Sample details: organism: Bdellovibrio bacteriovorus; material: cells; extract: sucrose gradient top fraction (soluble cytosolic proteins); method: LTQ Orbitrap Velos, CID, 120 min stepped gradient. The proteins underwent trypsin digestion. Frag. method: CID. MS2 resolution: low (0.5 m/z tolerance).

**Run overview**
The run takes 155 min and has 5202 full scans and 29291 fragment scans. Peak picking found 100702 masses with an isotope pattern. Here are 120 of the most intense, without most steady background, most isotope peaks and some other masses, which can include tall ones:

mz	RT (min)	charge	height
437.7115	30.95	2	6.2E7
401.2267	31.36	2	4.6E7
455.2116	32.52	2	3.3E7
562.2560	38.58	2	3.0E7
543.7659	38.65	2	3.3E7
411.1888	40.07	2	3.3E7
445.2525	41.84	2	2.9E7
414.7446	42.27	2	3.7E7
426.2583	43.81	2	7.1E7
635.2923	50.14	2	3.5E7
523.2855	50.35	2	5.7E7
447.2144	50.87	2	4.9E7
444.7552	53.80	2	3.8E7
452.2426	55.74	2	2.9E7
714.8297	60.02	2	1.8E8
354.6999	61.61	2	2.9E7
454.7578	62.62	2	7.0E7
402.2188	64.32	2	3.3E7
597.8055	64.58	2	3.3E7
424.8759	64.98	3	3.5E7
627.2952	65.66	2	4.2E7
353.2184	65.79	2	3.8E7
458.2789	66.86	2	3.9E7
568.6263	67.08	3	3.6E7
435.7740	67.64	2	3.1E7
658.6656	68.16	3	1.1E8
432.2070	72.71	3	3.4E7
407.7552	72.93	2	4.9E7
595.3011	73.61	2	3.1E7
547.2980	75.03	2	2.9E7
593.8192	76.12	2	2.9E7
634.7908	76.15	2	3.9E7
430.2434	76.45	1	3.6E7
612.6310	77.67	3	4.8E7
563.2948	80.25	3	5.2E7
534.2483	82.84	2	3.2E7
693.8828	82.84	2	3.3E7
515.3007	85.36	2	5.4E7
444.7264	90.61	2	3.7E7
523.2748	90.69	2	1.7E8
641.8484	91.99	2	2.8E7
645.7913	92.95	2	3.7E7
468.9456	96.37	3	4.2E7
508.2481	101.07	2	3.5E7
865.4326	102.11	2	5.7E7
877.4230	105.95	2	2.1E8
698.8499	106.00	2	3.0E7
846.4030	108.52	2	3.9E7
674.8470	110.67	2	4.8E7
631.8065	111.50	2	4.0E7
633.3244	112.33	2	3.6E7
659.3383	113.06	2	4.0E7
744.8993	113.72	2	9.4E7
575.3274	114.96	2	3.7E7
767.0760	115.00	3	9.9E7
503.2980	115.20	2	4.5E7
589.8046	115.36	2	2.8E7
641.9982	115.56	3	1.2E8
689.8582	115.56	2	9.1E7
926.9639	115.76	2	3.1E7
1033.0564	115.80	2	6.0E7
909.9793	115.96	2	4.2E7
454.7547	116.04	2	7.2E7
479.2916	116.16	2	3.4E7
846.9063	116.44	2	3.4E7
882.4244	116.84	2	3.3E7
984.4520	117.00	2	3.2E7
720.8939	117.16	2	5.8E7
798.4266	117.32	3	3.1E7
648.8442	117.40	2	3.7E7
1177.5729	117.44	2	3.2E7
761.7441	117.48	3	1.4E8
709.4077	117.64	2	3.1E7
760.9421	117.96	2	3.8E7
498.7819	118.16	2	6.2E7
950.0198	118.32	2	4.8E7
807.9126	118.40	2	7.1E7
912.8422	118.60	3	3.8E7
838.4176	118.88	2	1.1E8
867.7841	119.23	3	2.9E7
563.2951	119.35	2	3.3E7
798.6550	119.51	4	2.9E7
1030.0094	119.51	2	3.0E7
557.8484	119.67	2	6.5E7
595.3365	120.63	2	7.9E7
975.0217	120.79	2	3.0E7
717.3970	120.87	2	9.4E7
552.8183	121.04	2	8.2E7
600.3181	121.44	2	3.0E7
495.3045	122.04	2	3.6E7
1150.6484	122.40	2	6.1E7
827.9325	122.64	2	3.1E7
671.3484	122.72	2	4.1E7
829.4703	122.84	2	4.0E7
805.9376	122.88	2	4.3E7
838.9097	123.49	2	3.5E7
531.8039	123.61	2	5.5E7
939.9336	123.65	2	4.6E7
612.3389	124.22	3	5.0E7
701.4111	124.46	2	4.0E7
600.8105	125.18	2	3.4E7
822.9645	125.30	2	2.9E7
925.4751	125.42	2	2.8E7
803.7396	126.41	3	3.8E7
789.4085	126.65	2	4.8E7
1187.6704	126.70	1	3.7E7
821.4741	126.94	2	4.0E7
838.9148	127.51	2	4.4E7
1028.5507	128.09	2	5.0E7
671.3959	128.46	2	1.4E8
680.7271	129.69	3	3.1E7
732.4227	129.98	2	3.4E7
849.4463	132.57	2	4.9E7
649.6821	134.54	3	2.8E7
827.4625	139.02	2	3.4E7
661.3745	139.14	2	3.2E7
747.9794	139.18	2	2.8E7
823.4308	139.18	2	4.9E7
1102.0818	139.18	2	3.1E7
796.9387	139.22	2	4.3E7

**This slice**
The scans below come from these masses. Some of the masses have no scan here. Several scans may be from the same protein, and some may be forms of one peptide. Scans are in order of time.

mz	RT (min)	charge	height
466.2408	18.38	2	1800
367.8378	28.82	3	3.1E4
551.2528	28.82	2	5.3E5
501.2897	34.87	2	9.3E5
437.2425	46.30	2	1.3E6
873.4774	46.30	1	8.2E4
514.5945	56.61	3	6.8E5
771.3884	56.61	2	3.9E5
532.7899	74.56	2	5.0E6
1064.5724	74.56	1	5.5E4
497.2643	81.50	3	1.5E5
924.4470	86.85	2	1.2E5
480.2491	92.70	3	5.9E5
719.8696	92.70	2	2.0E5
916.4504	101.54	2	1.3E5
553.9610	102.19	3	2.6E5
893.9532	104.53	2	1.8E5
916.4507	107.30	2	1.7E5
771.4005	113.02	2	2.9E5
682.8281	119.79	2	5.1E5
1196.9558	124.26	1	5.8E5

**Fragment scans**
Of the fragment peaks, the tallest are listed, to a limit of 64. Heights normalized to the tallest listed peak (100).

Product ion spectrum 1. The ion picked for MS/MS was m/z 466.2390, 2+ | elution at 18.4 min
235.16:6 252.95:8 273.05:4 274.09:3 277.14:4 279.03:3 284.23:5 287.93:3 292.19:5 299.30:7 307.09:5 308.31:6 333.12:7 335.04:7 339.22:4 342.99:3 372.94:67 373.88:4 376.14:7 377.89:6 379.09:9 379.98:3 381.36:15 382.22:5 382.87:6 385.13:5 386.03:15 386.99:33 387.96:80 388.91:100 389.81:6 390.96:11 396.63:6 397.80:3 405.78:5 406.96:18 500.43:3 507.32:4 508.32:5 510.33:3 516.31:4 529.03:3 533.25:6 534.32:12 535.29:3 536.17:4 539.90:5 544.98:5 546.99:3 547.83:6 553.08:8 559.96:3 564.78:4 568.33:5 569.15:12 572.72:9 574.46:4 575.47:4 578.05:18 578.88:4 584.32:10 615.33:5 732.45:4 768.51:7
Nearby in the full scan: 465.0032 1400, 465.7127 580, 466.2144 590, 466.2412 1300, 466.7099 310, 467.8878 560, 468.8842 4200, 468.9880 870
Matches: no reliable match

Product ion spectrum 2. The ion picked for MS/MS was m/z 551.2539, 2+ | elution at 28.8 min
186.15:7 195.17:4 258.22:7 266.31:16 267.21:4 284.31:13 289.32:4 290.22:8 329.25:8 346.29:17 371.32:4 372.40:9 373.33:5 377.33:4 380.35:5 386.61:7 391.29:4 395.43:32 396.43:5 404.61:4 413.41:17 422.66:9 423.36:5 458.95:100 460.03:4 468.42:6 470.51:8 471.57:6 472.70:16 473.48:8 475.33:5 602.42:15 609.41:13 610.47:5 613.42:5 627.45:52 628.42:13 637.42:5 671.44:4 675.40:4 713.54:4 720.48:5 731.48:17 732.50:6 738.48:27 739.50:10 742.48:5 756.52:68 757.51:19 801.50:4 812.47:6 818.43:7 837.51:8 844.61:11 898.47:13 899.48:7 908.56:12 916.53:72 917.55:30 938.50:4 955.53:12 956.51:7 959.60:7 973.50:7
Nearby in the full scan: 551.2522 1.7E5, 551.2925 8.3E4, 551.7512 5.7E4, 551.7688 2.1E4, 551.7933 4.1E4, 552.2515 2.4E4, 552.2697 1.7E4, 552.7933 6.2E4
Matches:
  NAC(+57.02)ETLEHK: near certain
Protein: Aspartate ammonia-lyase (aspA, Q6MJC4)
Peaks accounted for: 458.95: y7++, 916.53: y7, 756.52: y6, 627.45: y5, 917.55: y7 isotope, 738.48: y6-H2O, 757.51: y6 isotope, 346.29: b3, 413.41: y3, 266.31: y2-H2O, 284.31: y2, 628.42: y5 isotope, 898.47: y7-H2O, 609.41: y5-H2O, 955.53: b8, 329.25: b3-NH3, 186.15: b2, 818.43: b7, 956.51: b8 isotope, 475.33: b4, 801.50: b7-NH3, 671.44: b6-H2O, 938.50: b8-NH3

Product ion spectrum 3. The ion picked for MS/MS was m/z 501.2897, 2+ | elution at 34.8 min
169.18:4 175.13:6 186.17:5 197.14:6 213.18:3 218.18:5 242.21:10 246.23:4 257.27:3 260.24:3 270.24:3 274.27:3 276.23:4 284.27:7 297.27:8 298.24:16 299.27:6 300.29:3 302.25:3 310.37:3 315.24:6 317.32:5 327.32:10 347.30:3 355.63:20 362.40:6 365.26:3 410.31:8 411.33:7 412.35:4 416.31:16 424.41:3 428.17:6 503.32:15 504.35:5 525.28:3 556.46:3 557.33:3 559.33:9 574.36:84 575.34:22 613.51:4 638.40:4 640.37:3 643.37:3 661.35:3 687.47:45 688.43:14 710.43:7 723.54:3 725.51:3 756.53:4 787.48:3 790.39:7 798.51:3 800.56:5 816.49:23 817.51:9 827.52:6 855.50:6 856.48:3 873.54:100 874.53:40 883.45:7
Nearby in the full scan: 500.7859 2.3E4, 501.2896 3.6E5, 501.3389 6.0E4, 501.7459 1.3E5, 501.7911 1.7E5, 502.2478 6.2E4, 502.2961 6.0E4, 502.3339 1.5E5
Matches:
  KGEIASGIAR: near certain
Protein: Transcription termination/antitermination protein NusA (nusA, Q6MMS7)
Peaks accounted for: 873.54: y9, 574.36: y6, 687.47: y7, 874.53: y9 isotope, 816.49: y8, 575.34: y6 isotope, 416.31: y4, 298.24: b3-NH3, 503.32: y5, 688.43: y7 isotope, 817.51: y8 isotope, 297.27: b3-H2O, 410.31: b4-H2O, 175.13: y1, 855.50: y9-H2O, 827.52: b9, 315.24: b3, 186.17: b2, 504.35: y5 isotope, 246.23: y2, 169.18: b2-NH3, 756.53: b8, 798.51: y8-H2O, 557.33: y6-NH3, 643.37: b7

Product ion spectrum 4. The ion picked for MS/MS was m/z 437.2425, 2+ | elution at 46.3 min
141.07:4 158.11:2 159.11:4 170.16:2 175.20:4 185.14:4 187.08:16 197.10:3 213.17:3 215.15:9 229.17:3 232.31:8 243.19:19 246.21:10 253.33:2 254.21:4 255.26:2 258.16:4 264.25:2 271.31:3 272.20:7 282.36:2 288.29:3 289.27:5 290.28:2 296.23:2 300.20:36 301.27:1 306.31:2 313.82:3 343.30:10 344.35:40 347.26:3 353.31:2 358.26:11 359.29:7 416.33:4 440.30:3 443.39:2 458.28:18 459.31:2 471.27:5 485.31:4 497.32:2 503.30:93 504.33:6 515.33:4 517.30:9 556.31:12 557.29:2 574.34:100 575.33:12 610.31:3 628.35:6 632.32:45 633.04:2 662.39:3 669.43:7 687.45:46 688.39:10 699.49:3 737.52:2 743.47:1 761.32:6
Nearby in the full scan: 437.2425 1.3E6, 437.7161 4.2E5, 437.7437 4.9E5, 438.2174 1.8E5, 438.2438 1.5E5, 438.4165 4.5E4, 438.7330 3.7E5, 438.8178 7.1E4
Compared with scan 3, the neutral mass is about 128.09 Da lighter. Recurring here: scan 3's y1, y2, y4, y5, y6 and y7. Shifted by that mass: scan 3's b3 to 187.08 (b2 here), b7 to 515.33 (b6 here), b8 to 628.35 (b7 here), b9 to 699.49 (b8 here).
Matches:
  GEIASGIAR: near certain
Protein: Transcription termination/antitermination protein NusA (nusA, Q6MMS7)
Peaks accounted for: 574.34: y6, 503.30: y5, 687.45: y7, 344.35: y7++, 300.20: b3, 243.19: y5-H2O++, 458.28: b5, 187.08: b2, 556.31: y6-H2O, 575.33: y6 isotope, 246.21: y2, 343.30: a4, 688.39: y7 isotope, 359.29: y3, 272.20: a3, 669.43: y7-H2O, 628.35: b7, 504.33: y5 isotope, 159.11: a2, 175.20: y1, 515.33: b6, 485.31: y5-H2O, 416.33: y4, 229.17: y2-NH3, 440.30: b5-H2O, 699.49: b8, 610.31: b7-H2O, 353.31: b4-H2O, 497.32: b6-H2O, 158.11: y1-NH3, 459.31: b5 isotope

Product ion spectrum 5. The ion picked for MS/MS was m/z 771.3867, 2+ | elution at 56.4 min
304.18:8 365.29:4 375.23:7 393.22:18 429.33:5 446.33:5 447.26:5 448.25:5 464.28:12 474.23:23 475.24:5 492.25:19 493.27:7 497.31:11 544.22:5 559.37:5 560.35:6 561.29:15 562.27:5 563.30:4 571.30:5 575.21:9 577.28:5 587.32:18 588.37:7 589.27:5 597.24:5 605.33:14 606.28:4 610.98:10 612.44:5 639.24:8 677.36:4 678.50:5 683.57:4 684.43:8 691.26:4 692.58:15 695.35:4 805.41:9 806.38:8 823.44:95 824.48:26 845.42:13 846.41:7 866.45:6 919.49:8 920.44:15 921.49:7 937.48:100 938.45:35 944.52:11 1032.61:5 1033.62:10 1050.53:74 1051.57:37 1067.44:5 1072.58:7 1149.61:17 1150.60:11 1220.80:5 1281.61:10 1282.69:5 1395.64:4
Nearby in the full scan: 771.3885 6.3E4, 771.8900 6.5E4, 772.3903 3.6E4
Matches:
  GTYAVINPNDHVNK: near certain
Protein: Aspartate ammonia-lyase (aspA, Q6MJC4)
Peaks accounted for: 937.48: y8, 823.44: y7, 1050.53: y9, 1051.57: y9 isotope, 938.45: y8 isotope, 824.48: y7 isotope, 474.23: b5-H2O, 492.25: b5, 587.32: b6-H2O, 393.22: b4, 1149.61: y10, 920.44: y8-NH3, 692.58: y12++, 605.33: b6, 464.28: a5, 1150.60: y10 isotope, 497.31: y4, 1281.61: b12, 610.98: y11++, 805.41: y7-H2O, 575.21: y10++, 919.49: y8-H2O, 304.18: b3-H2O, 588.37: b6-H2O isotope, 493.27: b5 isotope, 375.23: b4-H2O, 921.49: y8-NH3 isotope, 1282.69: b12 isotope, 577.28: a6, 1032.61: y9-H2O, 612.44: y5, 365.29: a4, 606.28: b6 isotope, 1395.64: b13

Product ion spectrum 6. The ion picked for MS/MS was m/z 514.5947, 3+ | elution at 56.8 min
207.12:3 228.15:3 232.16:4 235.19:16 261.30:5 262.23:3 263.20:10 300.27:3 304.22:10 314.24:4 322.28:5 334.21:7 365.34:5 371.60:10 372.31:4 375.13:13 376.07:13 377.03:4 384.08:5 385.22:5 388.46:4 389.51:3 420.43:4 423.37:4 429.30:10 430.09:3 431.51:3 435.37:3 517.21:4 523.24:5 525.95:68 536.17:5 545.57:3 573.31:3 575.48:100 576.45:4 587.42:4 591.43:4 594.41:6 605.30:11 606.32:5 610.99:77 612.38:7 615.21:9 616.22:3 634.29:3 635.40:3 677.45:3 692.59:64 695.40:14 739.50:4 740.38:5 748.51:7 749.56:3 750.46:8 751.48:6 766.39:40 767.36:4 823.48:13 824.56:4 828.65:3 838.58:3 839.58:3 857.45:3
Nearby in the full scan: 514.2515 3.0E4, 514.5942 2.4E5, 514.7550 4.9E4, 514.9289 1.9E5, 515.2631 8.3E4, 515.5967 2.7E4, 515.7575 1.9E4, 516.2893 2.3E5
The same neutral mass as scan 5, at another charge and at about the same time. Recurring here: scan 5's b6, y5, y7, y10++, y11++ and y12++.
Matches:
  GTYAVINPNDHVNK: near certain
Protein: Aspartate ammonia-lyase (aspA, Q6MJC4)
Peaks accounted for: 575.48: y10++, 610.99: y11++, 525.95: y9++, 692.59: y12++, 823.48: y7, 375.13: b4-H2O, 605.30: b6, 304.22: b3-H2O, 612.38: y5, 606.32: b6 isotope, 322.28: b3, 261.30: y2, 824.56: y7 isotope, 587.42: b6-H2O

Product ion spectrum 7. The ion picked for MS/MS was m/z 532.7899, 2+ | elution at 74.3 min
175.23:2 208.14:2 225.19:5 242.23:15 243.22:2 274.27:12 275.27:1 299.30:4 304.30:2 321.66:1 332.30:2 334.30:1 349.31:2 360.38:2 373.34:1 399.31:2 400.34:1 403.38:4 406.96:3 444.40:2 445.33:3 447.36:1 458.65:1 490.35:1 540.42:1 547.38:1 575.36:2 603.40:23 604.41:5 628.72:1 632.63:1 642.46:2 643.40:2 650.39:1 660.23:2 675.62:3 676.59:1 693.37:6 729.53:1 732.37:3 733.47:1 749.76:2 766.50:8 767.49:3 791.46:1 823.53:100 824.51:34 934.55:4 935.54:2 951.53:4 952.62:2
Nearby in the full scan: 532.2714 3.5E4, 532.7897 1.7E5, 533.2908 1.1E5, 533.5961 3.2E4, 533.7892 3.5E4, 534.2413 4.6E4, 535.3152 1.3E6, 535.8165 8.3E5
Matches:
  IQGYLSEVR: near certain
Protein: Transcription termination/antitermination protein NusA (nusA, Q6MMS7)
Peaks accounted for: 823.53: y7, 824.51: y7 isotope, 603.40: y5, 242.23: b2, 274.27: y2, 766.50: y6, 604.41: y5 isotope, 225.19: b2-NH3, 403.38: y3, 299.30: b3, 934.55: y8-NH3, 951.53: y8, 445.33: b4-NH3, 767.49: y6 isotope, 575.36: b5, 935.54: y8-NH3 isotope, 952.62: y8 isotope

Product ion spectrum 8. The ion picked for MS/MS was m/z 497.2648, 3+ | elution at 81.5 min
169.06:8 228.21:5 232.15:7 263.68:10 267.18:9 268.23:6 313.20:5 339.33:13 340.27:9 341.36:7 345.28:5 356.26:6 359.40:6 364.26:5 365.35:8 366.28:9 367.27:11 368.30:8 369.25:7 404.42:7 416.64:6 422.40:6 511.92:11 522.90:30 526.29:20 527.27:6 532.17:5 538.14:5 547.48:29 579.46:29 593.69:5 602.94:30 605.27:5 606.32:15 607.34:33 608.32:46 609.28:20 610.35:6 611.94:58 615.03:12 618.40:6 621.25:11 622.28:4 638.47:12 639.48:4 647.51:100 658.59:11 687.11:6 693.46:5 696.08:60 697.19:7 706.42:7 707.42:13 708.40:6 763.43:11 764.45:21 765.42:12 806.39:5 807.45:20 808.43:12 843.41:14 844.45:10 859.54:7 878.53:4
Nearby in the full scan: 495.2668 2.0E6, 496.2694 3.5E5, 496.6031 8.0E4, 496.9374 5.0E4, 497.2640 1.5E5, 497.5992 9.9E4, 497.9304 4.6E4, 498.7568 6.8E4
Matches:
  VPAEAYYGIHTLR: near certain
Protein: Aspartate ammonia-lyase (aspA, Q6MJC4)
Peaks accounted for: 647.51: y11++, 696.08: y12++, 611.94: y10++, 602.94: y10-H2O++, 547.48: y9++, 526.29: y4, 638.47: y11-H2O++, 511.92: y8++, 658.59: b12++, 263.68: y4++, 169.06: a2, 859.54: y7, 527.27: y4 isotope

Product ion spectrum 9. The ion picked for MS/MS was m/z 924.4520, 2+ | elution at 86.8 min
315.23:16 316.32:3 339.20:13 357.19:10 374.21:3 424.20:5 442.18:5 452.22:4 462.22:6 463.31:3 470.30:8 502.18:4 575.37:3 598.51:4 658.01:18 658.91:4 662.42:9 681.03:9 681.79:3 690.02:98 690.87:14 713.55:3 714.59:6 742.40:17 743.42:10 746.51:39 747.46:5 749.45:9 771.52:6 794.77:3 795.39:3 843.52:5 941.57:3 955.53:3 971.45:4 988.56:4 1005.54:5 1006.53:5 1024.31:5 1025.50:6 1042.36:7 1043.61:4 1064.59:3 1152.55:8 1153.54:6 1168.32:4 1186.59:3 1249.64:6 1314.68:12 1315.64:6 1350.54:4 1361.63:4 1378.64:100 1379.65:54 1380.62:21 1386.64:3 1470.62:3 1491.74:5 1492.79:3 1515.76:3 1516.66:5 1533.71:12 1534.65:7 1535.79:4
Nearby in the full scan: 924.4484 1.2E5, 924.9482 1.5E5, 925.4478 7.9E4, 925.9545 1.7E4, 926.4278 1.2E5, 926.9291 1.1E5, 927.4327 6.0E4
Matches:
  EINLPEM(+15.99)QAGSSIM(+15.99)PAK: very likely
Protein: Aspartate ammonia-lyase (aspA, Q6MJC4)
Peaks accounted for: 1378.64: y13, 690.02: y13++, 1379.65: y13 isotope, 746.51: y14++, 315.23: y3, 339.20: b3-H2O, 1533.71: b14, 357.19: b3, 749.45: y7, 681.03: y13-H2O++, 662.42: y6, 1152.55: y11, 470.30: b4, 1534.65: b14 isotope, 1042.36: b9, 462.22: y4, 1153.54: y11 isotope, 1025.50: b9-NH3, 1005.54: y10, 1491.74: y14, 843.52: b7, 1516.66: b14-NH3, 452.22: b4-H2O, 1361.63: y13-NH3, 988.56: y10-NH3, 971.45: b8, 1386.64: b13, 575.37: y5, 1515.76: b14-H2O, 1186.59: b11, 1492.79: y14 isotope

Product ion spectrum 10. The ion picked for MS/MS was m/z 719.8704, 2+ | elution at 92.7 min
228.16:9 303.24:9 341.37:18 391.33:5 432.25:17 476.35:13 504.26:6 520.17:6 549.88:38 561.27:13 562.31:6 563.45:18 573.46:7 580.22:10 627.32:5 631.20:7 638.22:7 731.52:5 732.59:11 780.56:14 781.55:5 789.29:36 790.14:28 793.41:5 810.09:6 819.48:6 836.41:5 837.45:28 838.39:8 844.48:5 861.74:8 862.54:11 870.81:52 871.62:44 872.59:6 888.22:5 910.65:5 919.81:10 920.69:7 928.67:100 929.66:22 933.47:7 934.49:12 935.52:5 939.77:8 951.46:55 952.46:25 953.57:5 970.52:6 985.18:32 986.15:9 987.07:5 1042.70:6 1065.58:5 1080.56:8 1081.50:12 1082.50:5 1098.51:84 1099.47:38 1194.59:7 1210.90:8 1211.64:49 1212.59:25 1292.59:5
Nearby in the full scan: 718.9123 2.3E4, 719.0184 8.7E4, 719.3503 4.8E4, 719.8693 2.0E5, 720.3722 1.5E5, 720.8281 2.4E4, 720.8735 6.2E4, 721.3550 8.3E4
Matches:
  NIIFNEFEERK: near certain
Protein: Transcription termination/antitermination protein NusA (nusA, Q6MMS7)
Peaks accounted for: 1098.51: y8, 951.46: y7, 1211.64: y9, 549.88: y8++, 1099.47: y8 isotope, 837.45: y6, 952.46: y7 isotope, 1212.59: y9 isotope, 341.37: b3, 432.25: y3, 561.27: y4, 476.35: y7++, 1081.50: y8-NH3, 934.49: y7-NH3, 303.24: y2, 228.16: b2, 838.39: y6 isotope, 1080.56: y8-H2O, 1194.59: y9-NH3, 933.47: y7-H2O, 819.48: y6-H2O, 562.31: y4 isotope, 731.52: b6, 1082.50: y8-NH3 isotope, 935.52: y7-NH3 isotope, 1292.59: b10

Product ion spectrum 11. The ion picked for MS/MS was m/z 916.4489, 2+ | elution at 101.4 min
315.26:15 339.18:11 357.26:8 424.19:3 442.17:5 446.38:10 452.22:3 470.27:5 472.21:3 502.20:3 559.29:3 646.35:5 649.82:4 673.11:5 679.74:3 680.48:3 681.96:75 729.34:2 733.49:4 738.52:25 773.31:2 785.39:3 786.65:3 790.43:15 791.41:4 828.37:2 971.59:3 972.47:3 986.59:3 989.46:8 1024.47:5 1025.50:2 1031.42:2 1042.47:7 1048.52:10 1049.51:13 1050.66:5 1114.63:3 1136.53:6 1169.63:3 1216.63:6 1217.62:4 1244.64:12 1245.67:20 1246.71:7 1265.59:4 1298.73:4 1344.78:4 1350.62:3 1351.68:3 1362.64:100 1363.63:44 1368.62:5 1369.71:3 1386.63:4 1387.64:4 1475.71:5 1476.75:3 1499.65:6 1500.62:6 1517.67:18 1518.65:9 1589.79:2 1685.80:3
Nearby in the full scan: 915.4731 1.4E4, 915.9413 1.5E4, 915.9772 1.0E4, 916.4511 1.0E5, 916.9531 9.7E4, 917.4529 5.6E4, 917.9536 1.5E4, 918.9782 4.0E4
Compared with scan 9, this peptide measures about 16.01 Da lighter. The peaks in common include scan 9's b3, b4, b9, b13 and y3. Shifted by that mass: that scan's b14 to 1517.67, y4 to 446.38, y5 to 559.29, y6 to 646.35, y7 to 733.49.
Matches:
  EINLPEM(+15.99)QAGSSIMPAK: near certain
Protein: Aspartate ammonia-lyase (aspA, Q6MJC4)
Peaks accounted for: 1362.64: y13, 681.96: y13++, 1363.63: y13 isotope, 738.52: y14++, 1245.67: a12, 1517.67: b14, 790.43: y8, 315.26: y3, 339.18: b3-H2O, 446.38: y4, 1518.65: b14 isotope, 357.26: b3, 989.46: y10, 1042.47: b9, 1136.53: y11, 1500.62: b14-NH3, 1499.65: b14-H2O, 1024.47: b9-H2O, 1475.71: y14, 1368.62: b13-H2O, 646.35: y6, 442.17: a4, 470.27: b4, 1265.59: y12, 791.41: y8 isotope, 733.49: y7, 1386.63: b13, 1387.64: b13 isotope, 452.22: b4-H2O, 972.47: y10-NH3, 559.29: y5, 1169.63: b11-NH3, 1476.75: y14 isotope, 773.31: y8-NH3, 1589.79: y15

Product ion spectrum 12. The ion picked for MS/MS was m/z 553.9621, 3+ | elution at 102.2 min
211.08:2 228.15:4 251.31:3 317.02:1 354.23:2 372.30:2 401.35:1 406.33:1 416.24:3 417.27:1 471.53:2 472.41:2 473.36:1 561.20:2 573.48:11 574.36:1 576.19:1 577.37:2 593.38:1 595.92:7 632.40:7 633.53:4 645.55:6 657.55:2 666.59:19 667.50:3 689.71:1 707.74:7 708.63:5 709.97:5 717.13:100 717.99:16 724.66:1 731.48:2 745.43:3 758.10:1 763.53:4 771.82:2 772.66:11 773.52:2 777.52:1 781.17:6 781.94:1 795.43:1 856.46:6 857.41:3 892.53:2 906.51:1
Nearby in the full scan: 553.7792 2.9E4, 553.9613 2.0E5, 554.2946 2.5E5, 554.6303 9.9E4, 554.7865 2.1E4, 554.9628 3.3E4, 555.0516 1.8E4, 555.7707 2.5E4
Matches:
  VQTWGEEVVSEIRK: near certain
Protein: Protein translocase subunit SecE (secE, Q6MJ01)
Peaks accounted for: 717.13: y12++, 666.59: y11++, 573.48: y10++, 632.40: y5, 781.17: y13++, 228.15: b2, 633.53: y5 isotope, 211.08: b2-NH3

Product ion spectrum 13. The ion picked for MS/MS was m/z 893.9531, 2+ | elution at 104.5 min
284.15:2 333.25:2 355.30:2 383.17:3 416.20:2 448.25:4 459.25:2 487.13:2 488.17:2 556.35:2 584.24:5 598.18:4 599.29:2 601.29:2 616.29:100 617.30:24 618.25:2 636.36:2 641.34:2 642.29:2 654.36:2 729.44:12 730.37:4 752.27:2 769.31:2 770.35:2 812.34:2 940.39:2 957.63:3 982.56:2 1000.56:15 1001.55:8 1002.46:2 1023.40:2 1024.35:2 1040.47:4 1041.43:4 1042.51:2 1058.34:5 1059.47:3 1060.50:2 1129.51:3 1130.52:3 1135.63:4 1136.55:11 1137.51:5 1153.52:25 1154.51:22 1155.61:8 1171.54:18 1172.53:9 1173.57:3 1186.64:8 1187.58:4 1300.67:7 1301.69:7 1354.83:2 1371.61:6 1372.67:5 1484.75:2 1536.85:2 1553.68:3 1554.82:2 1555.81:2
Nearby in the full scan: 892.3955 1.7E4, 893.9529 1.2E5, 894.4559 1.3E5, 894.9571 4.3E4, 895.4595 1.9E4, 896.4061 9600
Matches:
  AC(+57.02)ALANGELGTIPADVSK: near certain
Protein: Aspartate ammonia-lyase (aspA, Q6MJC4)
Peaks accounted for: 616.29: y6, 1153.52: b12-H2O, 617.30: y6 isotope, 1171.54: b12, 1000.56: y10, 729.44: y7, 1172.53: b12 isotope, 1186.64: y12, 1001.55: y10 isotope, 1300.67: y13, 1301.69: y13 isotope, 1371.61: y14, 584.24: b6-NH3, 1058.34: b11, 1372.67: y14 isotope, 1040.47: b11-H2O, 1187.58: y12 isotope, 448.25: y4, 730.37: y7 isotope, 1059.47: b11 isotope, 957.63: b10, 1129.51: y11, 1553.68: b16, 770.35: b8-NH3, 1484.75: y15, 1554.82: b16 isotope, 601.29: b6, 333.25: y3, 769.31: b8-H2O, 416.20: b4, 982.56: y10-H2O

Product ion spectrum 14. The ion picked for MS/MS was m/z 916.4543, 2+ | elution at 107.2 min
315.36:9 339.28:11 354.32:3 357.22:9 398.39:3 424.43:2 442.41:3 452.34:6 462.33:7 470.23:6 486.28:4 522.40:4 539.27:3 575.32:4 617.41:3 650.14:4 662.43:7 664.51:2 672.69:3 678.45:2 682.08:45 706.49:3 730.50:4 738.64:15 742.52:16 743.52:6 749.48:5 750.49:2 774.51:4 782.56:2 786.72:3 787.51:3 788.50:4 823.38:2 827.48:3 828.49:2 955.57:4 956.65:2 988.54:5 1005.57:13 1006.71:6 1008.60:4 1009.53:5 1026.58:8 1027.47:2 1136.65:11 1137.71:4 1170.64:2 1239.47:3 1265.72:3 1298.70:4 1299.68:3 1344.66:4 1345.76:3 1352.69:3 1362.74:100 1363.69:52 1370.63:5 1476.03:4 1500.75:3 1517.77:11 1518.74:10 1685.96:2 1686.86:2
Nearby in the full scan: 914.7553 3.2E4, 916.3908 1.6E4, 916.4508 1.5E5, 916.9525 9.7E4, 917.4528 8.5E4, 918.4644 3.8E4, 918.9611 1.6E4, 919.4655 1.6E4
The same precursor as scan 11, but 6 min later. A modification may sit on another residue here, which would move the fragments between the two sites. Shared peaks include that scan's b4, b14, y3, y11, y12, y13, y13++ and y14++.
Matches:
  EINLPEMQAGSSIM(+15.99)PAK: very likely
Protein: Aspartate ammonia-lyase (aspA, Q6MJC4)
Peaks accounted for: 1362.74: y13, 1363.69: y13 isotope, 682.08: y13++, 738.64: y14++, 1005.57: y10, 1517.77: b14, 1136.65: y11, 339.28: b3-H2O, 1518.74: b14 isotope, 315.36: y3, 357.22: b3, 1026.58: b9, 662.43: y6, 462.33: y4, 470.23: b4, 1006.71: y10 isotope, 452.34: b4-H2O, 1009.53: b9-NH3, 749.48: y7, 988.54: y10-NH3, 1370.63: b13, 1008.60: b9-H2O, 1137.71: y11 isotope, 788.50: y8-H2O, 1344.66: y13-H2O, 575.32: y5, 955.57: b8, 442.41: a4, 1500.75: b14-NH3, 827.48: b7, 1265.72: y12, 1352.69: b13-H2O, 1170.64: b11, 956.65: b8 isotope, 828.49: b7 isotope, 1027.47: b9 isotope, 750.49: y7 isotope, 678.45: b6-H2O

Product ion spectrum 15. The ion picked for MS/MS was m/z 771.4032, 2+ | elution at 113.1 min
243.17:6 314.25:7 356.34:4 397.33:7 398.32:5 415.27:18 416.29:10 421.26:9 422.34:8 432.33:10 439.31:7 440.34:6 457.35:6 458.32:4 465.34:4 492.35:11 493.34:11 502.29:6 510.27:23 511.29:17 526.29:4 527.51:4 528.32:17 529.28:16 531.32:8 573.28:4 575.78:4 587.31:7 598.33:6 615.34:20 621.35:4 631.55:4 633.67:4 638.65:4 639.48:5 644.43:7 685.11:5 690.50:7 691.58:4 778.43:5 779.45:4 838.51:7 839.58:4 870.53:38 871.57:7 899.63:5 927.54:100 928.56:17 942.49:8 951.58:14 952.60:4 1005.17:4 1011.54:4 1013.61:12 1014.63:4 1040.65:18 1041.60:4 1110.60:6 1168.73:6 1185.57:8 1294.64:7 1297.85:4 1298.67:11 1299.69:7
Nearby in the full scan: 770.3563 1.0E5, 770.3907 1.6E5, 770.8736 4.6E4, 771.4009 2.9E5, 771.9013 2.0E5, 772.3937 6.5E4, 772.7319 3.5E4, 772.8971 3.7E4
Matches:
  MLEQLGPELVQER: toss-up
  MIEQLGPELVQER: toss-up
Protein: tRNA N6-adenosine threonylcarbamoyltransferase (tsaD, Q6MQ48)
Peaks accounted for, assuming the first: 927.54: y8, 870.53: y7, 615.34: b5, 415.27: y3-NH3, 1040.65: y9, 928.56: y8 isotope, 432.33: y3, 531.32: y4, 871.57: y7 isotope, 587.31: a5, 644.43: y5, 598.33: b5-NH3, 1168.73: y10, 502.29: b4, 1110.60: b10, 1297.85: y11, 356.34: b3-H2O, 1041.60: y9 isotope, 1011.54: b9

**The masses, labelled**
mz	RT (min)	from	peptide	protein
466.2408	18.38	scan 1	not assigned	-
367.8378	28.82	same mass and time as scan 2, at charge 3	NAC(+57.02)ETLEHK	aspA
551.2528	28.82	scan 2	NAC(+57.02)ETLEHK	aspA
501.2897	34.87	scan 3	KGEIASGIAR	nusA
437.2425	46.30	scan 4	GEIASGIAR	nusA
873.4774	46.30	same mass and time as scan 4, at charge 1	GEIASGIAR	nusA
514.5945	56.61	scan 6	GTYAVINPNDHVNK	aspA
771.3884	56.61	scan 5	GTYAVINPNDHVNK	aspA
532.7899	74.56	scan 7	IQGYLSEVR	nusA
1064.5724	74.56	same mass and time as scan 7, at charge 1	IQGYLSEVR	nusA
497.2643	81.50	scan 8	VPAEAYYGIHTLR	aspA
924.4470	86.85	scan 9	EINLPEM(+15.99)QAGSSIM(+15.99)PAK	aspA
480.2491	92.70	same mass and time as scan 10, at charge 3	NIIFNEFEERK	nusA
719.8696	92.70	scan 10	NIIFNEFEERK	nusA
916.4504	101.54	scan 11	EINLPEM(+15.99)QAGSSIMPAK	aspA
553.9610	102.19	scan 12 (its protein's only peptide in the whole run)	VQTWGEEVVSEIRK	secE (rests on one peptide)
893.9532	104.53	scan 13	AC(+57.02)ALANGELGTIPADVSK	aspA
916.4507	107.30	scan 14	EINLPEMQAGSSIM(+15.99)PAK	aspA
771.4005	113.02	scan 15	MLEQLGPELVQER (I or L uncertain)	tsaD
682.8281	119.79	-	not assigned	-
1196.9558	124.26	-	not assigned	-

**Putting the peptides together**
- Scans 2, 5, 6, 8, 9, 11, 13 and 14: 5 peptides of Aspartate ammonia-lyase (aspA, Q6MJC4). These scans cover residues 20-32, 60-77, 131-144, 315-331 and 385-393 of its 476 residues.
- Scans 3, 4, 7 and 10: 4 peptides of Transcription termination/antitermination protein NusA (nusA, Q6MMS7). These scans cover residues 130-149 and 184-192 of its 462 residues.